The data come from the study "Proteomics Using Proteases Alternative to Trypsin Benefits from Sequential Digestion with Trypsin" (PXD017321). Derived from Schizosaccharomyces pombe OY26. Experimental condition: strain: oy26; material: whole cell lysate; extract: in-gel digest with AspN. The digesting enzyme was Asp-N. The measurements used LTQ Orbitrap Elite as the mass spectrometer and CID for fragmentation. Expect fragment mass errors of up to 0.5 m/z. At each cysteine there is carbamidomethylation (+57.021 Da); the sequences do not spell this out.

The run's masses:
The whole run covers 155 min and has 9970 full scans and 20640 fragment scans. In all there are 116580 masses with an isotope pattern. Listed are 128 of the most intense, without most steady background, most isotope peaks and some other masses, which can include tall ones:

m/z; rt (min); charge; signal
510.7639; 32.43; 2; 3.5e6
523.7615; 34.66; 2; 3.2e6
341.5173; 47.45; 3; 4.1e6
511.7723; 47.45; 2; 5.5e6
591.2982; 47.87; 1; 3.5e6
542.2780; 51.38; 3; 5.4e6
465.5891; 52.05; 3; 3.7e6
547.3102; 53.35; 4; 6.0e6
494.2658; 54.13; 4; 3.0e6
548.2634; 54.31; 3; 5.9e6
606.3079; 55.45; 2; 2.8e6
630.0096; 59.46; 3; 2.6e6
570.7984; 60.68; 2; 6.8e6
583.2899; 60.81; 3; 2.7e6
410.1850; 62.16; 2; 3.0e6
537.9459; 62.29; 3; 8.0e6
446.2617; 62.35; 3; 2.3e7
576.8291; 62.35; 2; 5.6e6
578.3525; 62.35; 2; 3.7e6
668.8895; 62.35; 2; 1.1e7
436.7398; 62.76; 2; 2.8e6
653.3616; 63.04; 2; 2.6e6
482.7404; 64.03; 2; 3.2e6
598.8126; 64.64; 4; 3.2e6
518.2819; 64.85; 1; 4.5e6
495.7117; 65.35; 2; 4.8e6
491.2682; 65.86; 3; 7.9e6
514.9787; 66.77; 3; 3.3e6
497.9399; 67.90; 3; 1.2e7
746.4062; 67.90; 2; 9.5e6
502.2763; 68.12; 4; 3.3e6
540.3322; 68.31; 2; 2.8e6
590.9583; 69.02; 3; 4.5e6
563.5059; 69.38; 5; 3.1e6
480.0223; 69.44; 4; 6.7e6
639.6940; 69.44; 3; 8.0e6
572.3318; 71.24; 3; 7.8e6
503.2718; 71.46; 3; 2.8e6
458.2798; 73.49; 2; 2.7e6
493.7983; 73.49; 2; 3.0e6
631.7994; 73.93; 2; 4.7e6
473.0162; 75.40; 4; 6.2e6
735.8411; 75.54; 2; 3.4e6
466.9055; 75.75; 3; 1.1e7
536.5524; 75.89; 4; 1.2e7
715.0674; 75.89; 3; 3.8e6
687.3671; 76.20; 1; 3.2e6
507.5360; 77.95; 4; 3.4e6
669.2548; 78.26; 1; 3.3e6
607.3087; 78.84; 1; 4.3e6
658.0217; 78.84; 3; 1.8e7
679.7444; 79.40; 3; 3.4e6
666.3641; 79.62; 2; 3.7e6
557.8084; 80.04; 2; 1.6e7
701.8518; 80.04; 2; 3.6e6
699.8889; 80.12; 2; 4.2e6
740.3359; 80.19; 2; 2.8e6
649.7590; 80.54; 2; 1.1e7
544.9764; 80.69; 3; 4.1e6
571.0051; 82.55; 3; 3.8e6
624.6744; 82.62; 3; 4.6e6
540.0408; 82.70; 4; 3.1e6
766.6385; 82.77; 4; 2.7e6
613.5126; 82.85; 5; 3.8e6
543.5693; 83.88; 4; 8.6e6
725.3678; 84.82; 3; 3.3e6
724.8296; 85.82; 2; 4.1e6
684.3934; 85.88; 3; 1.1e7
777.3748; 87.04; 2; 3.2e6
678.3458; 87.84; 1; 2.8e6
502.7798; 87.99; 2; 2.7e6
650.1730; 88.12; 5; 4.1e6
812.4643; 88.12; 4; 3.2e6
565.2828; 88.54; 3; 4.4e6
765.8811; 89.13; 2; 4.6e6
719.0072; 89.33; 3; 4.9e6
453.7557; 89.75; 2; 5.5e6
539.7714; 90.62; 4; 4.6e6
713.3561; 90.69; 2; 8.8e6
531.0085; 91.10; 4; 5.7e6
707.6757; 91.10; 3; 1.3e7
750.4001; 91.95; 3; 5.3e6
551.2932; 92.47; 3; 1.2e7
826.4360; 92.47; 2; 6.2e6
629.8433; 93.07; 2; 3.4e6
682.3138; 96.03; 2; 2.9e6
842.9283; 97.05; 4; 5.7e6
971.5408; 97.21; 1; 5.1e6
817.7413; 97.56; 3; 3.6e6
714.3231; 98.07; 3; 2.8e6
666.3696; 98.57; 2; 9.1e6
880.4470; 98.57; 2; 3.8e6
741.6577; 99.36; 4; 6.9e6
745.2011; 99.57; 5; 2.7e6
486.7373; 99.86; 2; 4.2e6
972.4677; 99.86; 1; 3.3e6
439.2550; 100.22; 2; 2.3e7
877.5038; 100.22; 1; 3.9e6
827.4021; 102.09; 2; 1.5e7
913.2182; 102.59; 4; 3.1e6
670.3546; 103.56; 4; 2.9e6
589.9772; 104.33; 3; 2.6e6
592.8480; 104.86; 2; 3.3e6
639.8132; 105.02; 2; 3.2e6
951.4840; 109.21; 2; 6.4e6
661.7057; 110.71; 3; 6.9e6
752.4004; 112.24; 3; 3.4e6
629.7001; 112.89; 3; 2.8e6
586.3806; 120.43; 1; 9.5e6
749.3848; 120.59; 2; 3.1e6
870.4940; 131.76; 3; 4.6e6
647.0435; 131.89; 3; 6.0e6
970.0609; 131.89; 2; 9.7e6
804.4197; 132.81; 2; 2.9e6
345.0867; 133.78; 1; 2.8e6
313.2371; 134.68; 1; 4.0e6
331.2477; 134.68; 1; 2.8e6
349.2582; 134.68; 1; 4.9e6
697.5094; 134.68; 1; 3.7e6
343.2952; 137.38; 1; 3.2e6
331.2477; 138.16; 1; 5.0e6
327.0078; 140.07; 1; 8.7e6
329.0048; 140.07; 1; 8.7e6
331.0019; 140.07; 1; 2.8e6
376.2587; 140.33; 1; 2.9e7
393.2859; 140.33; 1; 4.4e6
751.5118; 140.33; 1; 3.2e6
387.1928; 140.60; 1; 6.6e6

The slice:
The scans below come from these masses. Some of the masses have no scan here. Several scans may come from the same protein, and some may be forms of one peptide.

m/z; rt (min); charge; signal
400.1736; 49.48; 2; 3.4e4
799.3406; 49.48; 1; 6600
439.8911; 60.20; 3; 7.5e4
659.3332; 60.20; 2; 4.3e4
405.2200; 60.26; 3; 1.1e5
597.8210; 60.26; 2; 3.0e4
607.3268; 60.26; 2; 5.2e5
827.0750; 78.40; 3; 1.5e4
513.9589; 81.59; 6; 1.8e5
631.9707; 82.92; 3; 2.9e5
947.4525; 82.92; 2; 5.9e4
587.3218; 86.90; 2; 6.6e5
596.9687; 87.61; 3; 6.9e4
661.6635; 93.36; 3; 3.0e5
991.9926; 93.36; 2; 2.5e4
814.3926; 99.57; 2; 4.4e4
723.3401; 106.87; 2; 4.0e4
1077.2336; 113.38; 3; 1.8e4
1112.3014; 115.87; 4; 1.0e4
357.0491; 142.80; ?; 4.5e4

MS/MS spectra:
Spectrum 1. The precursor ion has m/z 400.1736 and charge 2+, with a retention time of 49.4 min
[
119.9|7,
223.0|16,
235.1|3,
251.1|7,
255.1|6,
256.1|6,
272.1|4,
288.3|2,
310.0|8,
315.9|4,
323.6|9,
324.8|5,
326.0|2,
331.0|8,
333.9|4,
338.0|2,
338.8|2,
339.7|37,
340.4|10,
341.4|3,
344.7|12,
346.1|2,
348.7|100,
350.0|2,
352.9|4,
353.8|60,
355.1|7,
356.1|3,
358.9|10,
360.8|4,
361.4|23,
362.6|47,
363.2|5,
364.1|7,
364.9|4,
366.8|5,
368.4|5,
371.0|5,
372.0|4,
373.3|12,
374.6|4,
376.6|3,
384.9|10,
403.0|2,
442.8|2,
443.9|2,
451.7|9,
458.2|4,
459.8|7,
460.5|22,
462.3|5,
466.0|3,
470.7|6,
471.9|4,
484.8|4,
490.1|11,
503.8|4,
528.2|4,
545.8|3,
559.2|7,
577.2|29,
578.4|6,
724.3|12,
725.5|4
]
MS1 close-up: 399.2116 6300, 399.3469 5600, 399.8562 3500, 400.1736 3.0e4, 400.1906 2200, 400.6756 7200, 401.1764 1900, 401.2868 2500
Putative IDs:
  DRMSSFG (0.90)
Source protein: Bifunctional purine biosynthesis protein ade10 (ade10, O74928)
Fragment assignments:
119.9 → imm. F
223.0 → y2
255.1 → b2-17
272.1 → b2
353.8 → b6-18^2
362.6 → b6^2
490.1 → b4
528.2 → y5
559.2 → b5-18
577.2 → b5
578.4 → b5+i
724.3 → b6
725.5 → b6+i

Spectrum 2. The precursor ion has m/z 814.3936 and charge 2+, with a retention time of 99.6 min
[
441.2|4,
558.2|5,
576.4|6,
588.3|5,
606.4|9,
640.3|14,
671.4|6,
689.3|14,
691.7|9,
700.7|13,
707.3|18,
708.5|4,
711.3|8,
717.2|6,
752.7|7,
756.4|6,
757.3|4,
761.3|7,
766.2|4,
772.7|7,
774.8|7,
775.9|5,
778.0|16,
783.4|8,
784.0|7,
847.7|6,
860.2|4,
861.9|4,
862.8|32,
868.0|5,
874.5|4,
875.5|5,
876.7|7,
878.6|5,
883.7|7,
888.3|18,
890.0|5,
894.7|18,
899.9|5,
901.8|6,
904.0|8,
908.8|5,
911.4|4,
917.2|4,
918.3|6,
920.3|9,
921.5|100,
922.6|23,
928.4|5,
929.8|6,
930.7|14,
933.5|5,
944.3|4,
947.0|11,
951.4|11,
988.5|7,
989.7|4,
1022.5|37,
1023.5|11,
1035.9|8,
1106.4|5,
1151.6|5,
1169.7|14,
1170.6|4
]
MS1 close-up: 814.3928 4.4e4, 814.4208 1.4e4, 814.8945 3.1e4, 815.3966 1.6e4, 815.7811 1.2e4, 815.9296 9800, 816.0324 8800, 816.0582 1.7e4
Putative IDs:
  DITEFTPLACAYAR (0.99)
Source protein: Bifunctional purine biosynthesis protein ade10 (ade10, O74928)
Fragment assignments:
441.2 → b4-18
588.3 → b5-18
606.4 → b5
640.3 → y5
689.3 → b6-18
700.7 → y12^2
707.3 → b6
708.5 → b6+i
711.3 → y6
921.5 → y8
922.6 → y8+i
988.5 → b9
989.7 → b9+i
1022.5 → y9
1023.5 → y9+i
1151.6 → y10-18
1169.7 → y10
1170.6 → y10+i

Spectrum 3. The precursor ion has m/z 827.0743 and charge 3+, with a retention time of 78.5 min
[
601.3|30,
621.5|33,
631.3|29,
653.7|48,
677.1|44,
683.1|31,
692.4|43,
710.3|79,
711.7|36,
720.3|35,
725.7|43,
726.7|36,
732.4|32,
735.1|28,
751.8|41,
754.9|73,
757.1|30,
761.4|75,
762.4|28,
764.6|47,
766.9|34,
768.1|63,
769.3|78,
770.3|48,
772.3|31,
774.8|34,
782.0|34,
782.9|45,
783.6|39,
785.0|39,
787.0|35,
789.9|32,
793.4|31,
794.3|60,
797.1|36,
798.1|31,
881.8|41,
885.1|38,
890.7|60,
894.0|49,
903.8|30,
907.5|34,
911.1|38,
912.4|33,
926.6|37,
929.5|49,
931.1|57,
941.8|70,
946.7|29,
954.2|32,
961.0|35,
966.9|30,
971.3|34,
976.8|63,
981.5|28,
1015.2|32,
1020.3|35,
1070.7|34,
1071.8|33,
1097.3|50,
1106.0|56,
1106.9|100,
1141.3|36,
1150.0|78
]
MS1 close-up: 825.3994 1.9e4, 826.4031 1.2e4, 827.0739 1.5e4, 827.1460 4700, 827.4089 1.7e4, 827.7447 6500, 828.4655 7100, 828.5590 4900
Putative IDs:
  DKLTQDDRNTYALKAFASTASY (0.90)
Source protein: Bifunctional purine biosynthesis protein ade10 (ade10, O74928)
Fragment assignments:
768.1 → b13^2
976.8 → b17^2
1020.3 → b18^2
1070.7 → b19^2
1106.0 → b20^2

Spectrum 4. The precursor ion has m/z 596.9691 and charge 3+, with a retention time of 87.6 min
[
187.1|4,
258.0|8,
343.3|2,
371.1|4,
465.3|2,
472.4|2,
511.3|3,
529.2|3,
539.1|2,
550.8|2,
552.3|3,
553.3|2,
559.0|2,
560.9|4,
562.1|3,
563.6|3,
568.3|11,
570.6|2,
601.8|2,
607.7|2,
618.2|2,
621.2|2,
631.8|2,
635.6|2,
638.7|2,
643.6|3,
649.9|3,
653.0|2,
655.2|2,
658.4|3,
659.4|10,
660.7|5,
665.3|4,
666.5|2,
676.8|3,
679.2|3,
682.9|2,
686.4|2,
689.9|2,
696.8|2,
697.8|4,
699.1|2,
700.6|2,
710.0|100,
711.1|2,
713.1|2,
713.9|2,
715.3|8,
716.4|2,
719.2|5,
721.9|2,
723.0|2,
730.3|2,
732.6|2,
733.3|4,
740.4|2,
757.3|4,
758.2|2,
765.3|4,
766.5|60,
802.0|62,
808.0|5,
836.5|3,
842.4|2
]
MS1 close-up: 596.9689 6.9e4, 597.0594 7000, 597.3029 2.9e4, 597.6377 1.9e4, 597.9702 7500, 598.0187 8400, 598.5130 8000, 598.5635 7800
Putative IDs:
  DAAITDYFRKQYAAGV (0.99)
Source protein: Bifunctional purine biosynthesis protein ade10 (ade10, O74928)
Fragment assignments:
187.1 → b2
258.0 → b3
371.1 → b4
601.8 → y10^2
659.4 → y11^2
710.0 → y12^2
766.5 → y13^2
802.0 → y14^2
808.0 → b14^2
836.5 → b15^2

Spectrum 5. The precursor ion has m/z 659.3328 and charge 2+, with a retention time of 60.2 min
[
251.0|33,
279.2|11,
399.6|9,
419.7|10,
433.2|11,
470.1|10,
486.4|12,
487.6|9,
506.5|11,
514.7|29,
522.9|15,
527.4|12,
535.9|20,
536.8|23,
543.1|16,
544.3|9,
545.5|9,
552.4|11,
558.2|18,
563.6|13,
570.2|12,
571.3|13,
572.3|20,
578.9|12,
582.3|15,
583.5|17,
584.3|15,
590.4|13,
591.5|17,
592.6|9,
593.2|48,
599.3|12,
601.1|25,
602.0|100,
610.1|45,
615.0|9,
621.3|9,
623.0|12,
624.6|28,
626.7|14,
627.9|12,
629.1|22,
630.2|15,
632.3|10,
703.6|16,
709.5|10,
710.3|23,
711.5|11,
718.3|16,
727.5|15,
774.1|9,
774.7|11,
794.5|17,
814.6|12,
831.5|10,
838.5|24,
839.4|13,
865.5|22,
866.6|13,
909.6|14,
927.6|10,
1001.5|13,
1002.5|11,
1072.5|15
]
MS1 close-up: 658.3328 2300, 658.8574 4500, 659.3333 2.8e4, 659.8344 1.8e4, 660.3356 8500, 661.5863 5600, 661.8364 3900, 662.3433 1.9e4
Putative IDs:
  DYFRKQYAAGV (0.99)
Source protein: Bifunctional purine biosynthesis protein ade10 (ade10, O74928)
Fragment assignments:
251.0 → a2
279.2 → b2
582.3 → b4
602.0 → y10^2
710.3 → b5
711.5 → b5+i
838.5 → b6
839.4 → b6+i
1001.5 → b7
1072.5 → b8

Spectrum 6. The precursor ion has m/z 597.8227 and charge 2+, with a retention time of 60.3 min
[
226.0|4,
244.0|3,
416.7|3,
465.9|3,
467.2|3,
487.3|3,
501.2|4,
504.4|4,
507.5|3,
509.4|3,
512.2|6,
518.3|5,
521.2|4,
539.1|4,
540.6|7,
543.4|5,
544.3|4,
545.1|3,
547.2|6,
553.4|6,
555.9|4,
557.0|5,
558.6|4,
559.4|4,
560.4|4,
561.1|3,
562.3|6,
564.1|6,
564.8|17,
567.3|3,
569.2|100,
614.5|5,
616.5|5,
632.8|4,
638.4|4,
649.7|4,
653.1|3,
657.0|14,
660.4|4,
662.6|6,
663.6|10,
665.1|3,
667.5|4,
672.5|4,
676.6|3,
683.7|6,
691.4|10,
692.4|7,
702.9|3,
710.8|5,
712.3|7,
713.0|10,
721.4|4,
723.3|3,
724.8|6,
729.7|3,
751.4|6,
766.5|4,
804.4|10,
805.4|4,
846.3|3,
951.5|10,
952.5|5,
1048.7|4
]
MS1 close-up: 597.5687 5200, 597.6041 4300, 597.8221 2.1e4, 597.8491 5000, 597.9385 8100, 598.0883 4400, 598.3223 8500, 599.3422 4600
Putative IDs:
  DKFLSDKLTQ (0.90)
Source protein: Bifunctional purine biosynthesis protein ade10 (ade10, O74928)
Fragment assignments:
226.0 → b2-18
244.0 → b2
487.3 → b4-17
504.4 → b4
691.4 → y6
804.4 → y7
805.4 → y7+i
951.5 → y8
952.5 → y8+i
1048.7 → b9

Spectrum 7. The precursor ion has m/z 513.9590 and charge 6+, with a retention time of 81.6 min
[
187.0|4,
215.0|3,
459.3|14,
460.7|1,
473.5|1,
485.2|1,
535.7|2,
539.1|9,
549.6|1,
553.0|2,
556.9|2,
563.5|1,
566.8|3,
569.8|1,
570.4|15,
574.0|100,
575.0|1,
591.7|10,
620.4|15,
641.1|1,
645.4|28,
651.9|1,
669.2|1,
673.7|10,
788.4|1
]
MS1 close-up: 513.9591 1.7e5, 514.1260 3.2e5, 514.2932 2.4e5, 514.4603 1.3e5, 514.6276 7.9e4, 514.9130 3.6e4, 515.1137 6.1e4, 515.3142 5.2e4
Putative IDs:
  DVSSITNAPEILGGRVKTLHPAVHGGILAR (0.60)
Source protein: Bifunctional purine biosynthesis protein ade10 (ade10, O74928), if the peptide is right
Fragment assignments:
187.0 → a2
215.0 → b2
574.0 → b17-18^3
645.4 → y19-18^3 or b19-18^3

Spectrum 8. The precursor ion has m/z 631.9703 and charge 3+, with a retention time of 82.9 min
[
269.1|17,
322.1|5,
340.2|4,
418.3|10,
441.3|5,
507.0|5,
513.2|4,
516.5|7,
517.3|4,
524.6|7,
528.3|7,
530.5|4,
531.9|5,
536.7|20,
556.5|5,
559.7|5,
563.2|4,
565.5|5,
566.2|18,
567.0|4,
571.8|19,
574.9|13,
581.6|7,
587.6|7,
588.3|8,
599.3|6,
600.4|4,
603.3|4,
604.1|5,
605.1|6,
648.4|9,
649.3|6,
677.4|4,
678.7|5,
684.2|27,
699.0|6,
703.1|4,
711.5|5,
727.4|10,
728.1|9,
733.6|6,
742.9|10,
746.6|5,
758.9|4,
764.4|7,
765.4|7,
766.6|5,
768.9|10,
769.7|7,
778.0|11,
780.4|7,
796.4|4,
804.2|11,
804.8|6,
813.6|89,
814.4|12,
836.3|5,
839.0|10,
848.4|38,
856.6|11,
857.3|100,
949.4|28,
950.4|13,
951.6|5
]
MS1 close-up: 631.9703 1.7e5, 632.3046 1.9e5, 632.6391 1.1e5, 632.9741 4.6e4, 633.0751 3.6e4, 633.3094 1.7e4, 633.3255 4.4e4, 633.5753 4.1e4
Compared with scan 3, the neutral mass is about 585.31 Da lighter. Shifted by that mass, divided by the ion's charge: scan 3's b17^2 to 684.2 (b12^2 here), b18^2 to 727.4 (b13^2 here), b19^2 to 778.0 (b14^2 here), b20^2 to 813.6 (b15^2 here).
Putative IDs:
  DDRNTYALKAFASTASY (0.99)
Source protein: Bifunctional purine biosynthesis protein ade10 (ade10, O74928)
Fragment assignments:
269.1 → y2
322.1 → y3-18
340.2 → y3
441.3 → y4
528.3 → y5
571.8 → b16^3
574.9 → b10^2
599.3 → y6
648.4 → b11^2
684.2 → b12^2
727.4 → b13^2
765.4 → b6
768.9 → b14-18^2
778.0 → b14^2
813.6 → b15^2
836.3 → b7
848.4 → b16-18^2 or b16-17^2
857.3 → b16^2
949.4 → b8
950.4 → b8+i

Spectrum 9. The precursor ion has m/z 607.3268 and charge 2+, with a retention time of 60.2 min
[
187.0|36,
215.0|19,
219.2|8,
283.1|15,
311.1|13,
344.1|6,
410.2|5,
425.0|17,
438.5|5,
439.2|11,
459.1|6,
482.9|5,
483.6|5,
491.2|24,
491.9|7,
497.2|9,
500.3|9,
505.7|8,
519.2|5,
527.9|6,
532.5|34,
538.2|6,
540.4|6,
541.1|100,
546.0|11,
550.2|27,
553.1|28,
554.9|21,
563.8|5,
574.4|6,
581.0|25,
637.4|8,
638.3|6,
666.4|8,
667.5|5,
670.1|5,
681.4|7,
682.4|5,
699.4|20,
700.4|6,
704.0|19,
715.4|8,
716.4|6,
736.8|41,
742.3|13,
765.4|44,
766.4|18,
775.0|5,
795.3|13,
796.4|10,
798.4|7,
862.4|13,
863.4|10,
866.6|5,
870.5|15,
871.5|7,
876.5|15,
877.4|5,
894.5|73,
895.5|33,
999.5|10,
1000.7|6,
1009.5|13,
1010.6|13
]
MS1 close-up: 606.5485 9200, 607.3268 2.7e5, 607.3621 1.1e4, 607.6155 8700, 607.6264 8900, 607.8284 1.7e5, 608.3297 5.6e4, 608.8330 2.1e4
Putative IDs:
  DVEKKVYFVS (0.99)
Source protein: Bifunctional purine biosynthesis protein ade10 (ade10, O74928)
Fragment assignments:
187.0 → a2
215.0 → b2
344.1 → b3
491.2 → y8-18^2
497.2 → y4-18
500.3 → y8^2
554.9 → b9^2
681.4 → b6-18
699.4 → b6
700.4 → b6+i
742.3 → y6
862.4 → b7
870.5 → y7
871.5 → y7+i
999.5 → y8
1009.5 → b8

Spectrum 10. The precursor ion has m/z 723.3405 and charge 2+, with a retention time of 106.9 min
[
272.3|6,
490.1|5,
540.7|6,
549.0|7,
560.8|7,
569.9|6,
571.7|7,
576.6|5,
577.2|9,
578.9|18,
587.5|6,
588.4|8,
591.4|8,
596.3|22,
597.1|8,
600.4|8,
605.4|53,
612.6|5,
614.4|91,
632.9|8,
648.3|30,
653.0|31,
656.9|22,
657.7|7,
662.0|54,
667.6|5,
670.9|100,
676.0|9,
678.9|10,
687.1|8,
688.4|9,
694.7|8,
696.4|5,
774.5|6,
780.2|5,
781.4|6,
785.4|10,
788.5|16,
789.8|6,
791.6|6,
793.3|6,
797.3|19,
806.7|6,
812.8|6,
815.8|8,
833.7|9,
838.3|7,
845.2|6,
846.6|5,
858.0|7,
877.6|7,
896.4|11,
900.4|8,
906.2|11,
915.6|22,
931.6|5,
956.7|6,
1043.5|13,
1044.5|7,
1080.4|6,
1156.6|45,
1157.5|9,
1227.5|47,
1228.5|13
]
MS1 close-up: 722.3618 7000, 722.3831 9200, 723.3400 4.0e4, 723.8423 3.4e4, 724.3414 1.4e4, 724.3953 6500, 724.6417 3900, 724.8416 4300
Putative IDs:
  DRMSSFGDFIALS (0.99)
Source protein: Bifunctional purine biosynthesis protein ade10 (ade10, O74928)
Fragment assignments:
490.1 → b4
577.2 → b5
614.4 → b11^2
656.9 → y12-18^2
662.0 → b12-18^2
670.9 → b12^2
696.4 → a6
781.4 → b7
896.4 → b8
1043.5 → y10
1044.5 → y10+i
1156.6 → b10
1157.5 → b10+i
1227.5 → b11
1228.5 → b11+i

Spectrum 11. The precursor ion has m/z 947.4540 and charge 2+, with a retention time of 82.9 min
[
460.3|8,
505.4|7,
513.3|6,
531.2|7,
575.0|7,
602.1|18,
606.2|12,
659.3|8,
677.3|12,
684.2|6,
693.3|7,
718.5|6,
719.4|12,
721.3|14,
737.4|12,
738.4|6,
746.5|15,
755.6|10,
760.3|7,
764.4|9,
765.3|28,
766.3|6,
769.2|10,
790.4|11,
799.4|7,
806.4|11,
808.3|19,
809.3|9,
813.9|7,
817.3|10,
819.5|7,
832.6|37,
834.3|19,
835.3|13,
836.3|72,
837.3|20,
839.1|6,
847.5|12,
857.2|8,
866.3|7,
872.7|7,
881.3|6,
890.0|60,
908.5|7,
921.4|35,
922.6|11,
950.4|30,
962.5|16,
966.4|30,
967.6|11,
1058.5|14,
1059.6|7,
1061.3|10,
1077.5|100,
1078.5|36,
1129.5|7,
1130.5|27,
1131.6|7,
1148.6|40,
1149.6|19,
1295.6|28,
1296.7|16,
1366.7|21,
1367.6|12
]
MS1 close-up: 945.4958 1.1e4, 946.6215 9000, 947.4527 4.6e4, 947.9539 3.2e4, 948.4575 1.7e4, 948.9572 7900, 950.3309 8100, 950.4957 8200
Putative IDs:
  DDRNTYALKAFASTASY (0.99)
Source protein: Bifunctional purine biosynthesis protein ade10 (ade10, O74928)
Fragment assignments:
602.1 → b5
746.5 → y7
765.3 → b6
766.3 → b6+i
799.4 → y8-18
808.3 → a7
817.3 → y8
832.6 → y15^2
836.3 → b7
837.3 → b7+i
890.0 → y16^2
1058.5 → y10
1077.5 → b9
1078.5 → b9+i
1129.5 → y11
1130.5 → b10-18
1148.6 → b10
1149.6 → b10+i
1295.6 → b11
1296.7 → b11+i
1366.7 → b12
1367.6 → b12+i

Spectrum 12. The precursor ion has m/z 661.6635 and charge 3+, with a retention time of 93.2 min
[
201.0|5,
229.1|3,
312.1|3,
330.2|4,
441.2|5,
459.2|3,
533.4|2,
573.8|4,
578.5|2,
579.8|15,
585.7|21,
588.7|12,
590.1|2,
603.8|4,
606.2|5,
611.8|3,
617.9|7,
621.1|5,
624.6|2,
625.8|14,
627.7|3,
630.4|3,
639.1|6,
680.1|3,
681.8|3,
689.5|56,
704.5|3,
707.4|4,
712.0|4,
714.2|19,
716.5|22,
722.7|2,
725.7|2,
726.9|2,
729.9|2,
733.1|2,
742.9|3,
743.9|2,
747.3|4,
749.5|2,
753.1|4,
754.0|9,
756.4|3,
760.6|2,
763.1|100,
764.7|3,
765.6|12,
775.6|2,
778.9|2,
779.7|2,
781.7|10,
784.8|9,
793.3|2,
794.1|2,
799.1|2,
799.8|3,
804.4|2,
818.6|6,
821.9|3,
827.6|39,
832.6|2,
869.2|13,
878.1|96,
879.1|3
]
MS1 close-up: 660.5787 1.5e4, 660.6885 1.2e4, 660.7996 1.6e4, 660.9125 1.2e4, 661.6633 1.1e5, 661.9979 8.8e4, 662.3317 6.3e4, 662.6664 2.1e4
Against scan 2, the neutral mass is about 355.20 Da heavier. Recurring here: that scan's b5 and b6. Moved by the same mass, divided by the ion's charge: that scan's y12^2 to 878.1 (y16^2 here).
Putative IDs:
  DITEFTPLACAYARARGA (0.90)
Source protein: Bifunctional purine biosynthesis protein ade10 (ade10, O74928)
Fragment assignments:
229.1 → b2
330.2 → b3
441.2 → b4-18
459.2 → b4
579.8 → y16-18^3
585.7 → y16^3
606.2 → b5
689.5 → y13^2
707.4 → b6
754.0 → y14-18^2
763.1 → y14^2
804.4 → b7
827.6 → y15^2
869.2 → y16-18^2
878.1 → y16^2

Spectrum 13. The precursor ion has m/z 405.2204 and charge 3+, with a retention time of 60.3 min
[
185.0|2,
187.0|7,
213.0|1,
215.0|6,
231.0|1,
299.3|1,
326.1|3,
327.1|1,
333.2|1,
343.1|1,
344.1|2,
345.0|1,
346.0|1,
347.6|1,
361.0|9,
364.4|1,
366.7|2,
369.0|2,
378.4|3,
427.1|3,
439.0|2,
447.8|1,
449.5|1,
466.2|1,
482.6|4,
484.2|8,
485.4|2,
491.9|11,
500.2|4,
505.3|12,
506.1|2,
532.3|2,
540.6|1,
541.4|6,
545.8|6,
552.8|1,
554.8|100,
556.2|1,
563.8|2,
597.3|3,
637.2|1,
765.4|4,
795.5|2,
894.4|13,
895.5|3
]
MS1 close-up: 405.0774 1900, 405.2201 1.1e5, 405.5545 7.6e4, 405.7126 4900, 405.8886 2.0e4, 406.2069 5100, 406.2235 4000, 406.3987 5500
Same neutral mass as scan 9, at another charge and at about the same time. The peaks in common include that scan's b2, b3, b9^2 and y8^2.
Putative IDs:
  DVEKKVYFVS (0.90)
Source protein: Bifunctional purine biosynthesis protein ade10 (ade10, O74928)
Fragment assignments:
215.0 → b2
326.1 → b3-18
344.1 → b3
361.0 → y9-18^3
500.2 → y8^2
505.3 → b8^2
545.8 → b9-18^2
554.8 → b9^2

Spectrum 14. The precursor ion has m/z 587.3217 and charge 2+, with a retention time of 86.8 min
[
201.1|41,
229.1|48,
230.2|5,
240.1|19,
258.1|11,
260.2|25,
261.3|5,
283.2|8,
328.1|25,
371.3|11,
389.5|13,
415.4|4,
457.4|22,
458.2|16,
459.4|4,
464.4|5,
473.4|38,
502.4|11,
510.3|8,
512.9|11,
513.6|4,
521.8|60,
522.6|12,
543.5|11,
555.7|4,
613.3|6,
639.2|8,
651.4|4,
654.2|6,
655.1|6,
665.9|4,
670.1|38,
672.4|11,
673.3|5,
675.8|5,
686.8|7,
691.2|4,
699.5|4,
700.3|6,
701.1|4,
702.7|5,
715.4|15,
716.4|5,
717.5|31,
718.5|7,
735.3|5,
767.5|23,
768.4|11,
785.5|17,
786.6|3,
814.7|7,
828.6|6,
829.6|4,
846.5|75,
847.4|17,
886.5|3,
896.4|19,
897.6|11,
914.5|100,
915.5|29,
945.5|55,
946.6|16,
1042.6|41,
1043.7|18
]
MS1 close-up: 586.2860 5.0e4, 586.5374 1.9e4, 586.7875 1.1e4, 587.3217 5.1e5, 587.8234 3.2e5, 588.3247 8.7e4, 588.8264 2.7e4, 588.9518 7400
Putative IDs:
  DLVEQSIEKI (0.99)
Source protein: Bifunctional purine biosynthesis protein ade10 (ade10, O74928)
Fragment assignments:
201.1 → a2
229.1 → b2
260.2 → y2
328.1 → b3
371.3 → y3-18
389.5 → y3
457.4 → b4
473.4 → y8^2
502.4 → y4
521.8 → b9^2
672.4 → b6
673.3 → b6+i
699.5 → y6-18
717.5 → y6
718.5 → y6+i
767.5 → b7-18
785.5 → b7
786.6 → b7+i
846.5 → y7
847.4 → y7+i
886.5 → a8
896.4 → b8-18
897.6 → b8-18+i
914.5 → b8
915.5 → b8+i
945.5 → y8
946.6 → y8+i
1042.6 → b9
1043.7 → b9+i

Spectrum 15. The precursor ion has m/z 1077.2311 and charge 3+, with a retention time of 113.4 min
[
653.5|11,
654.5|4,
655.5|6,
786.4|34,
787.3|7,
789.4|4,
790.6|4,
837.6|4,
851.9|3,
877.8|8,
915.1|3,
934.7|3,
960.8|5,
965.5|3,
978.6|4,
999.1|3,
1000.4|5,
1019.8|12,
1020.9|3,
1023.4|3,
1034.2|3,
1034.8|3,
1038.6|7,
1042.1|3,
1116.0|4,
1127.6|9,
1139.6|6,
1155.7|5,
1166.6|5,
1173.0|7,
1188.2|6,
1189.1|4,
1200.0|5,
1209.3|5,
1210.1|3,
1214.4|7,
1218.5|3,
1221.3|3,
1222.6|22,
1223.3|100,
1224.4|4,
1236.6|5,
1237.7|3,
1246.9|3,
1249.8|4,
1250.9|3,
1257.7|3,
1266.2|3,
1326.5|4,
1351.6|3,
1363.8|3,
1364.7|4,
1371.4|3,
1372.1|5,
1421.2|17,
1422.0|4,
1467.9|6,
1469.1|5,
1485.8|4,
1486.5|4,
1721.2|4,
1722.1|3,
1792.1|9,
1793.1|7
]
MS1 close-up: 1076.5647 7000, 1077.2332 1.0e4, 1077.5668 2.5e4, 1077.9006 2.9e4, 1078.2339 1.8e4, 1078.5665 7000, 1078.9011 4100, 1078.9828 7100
Putative IDs:
  DIVVCNLYPFRETIAKPNVTIPEAVEEI (0.90)
Source protein: Bifunctional purine biosynthesis protein ade10 (ade10, O74928)
Fragment assignments:
786.4 → y7
787.3 → y7+i
1127.6 → y20^2
1222.6 → b21^2
1371.4 → b24^2
1421.2 → b25^2
1792.1 → b15
1793.1 → b15+i

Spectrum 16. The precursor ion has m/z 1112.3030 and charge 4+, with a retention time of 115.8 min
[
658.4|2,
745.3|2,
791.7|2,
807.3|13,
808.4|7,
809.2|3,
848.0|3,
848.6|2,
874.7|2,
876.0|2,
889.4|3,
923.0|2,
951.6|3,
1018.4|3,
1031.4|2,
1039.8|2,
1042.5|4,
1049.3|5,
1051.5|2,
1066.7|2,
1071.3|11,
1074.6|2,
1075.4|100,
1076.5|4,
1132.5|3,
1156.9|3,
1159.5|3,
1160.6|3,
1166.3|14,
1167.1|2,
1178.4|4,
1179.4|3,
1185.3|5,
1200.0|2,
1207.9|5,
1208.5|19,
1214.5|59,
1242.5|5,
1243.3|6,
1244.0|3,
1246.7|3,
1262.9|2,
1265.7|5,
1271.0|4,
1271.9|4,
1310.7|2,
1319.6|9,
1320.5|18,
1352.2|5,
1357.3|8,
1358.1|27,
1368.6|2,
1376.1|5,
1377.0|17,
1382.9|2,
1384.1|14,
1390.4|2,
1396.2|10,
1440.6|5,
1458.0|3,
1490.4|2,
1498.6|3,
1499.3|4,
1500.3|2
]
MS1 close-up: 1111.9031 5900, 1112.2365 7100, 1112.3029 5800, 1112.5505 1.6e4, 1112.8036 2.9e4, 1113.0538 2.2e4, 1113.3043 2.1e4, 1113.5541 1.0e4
Putative IDs:
  DQLTLRYGANPHQSPAQAFMEQGPLPFKVLCGSPGYINLM (0.90)
Source protein: Bifunctional purine biosynthesis protein ade10 (ade10, O74928)
Fragment assignments:
807.3 → y7
808.4 → y7+i
951.6 → y9
1018.4 → b9
1132.5 → b10
1166.3 → b31^3
1242.5 → b22^2
1319.6 → b24^2
1357.3 → b37^3

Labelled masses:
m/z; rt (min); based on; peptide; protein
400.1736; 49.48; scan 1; DRMSSFG; ade10
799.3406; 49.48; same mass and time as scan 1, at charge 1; DRMSSFG; ade10
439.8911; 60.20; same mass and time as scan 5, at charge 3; DYFRKQYAAGV; ade10
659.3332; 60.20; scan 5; DYFRKQYAAGV; ade10
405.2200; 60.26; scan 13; DVEKKVYFVS; ade10
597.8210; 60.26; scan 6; DKFLSDKLTQ; ade10
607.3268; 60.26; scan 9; DVEKKVYFVS; ade10
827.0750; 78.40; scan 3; DKLTQDDRNTYALKAFASTASY; ade10
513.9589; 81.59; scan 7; DVSSITNAPEILGGRVKTLHPAVHGGILAR (uncertain); ade10, if the peptide is right
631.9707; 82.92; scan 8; DDRNTYALKAFASTASY; ade10
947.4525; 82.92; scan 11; DDRNTYALKAFASTASY; ade10
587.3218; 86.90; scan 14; DLVEQSIEKI; ade10
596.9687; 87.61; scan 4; DAAITDYFRKQYAAGV; ade10
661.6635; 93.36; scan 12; DITEFTPLACAYARARGA; ade10
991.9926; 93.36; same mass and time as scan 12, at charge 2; DITEFTPLACAYARARGA; ade10
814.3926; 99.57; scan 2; DITEFTPLACAYAR; ade10
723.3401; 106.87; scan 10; DRMSSFGDFIALS; ade10
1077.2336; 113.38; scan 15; DIVVCNLYPFRETIAKPNVTIPEAVEEI; ade10
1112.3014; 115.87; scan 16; DQLTLRYGANPHQSPAQAFMEQGPLPFKVLCGSPGYINLM; ade10
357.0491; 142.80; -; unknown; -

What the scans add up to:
- Scans 1, 2, 3, 4, 5, 6, 8, 9, 10, 11, 12, 13, 14, 15 and 16: 13 peptides of Bifunctional purine biosynthesis protein ade10 (ade10, O74928). These scans cover residues 83-120, 152-234 and 274-314 of its 585 residues. Scan 7 may belong here too.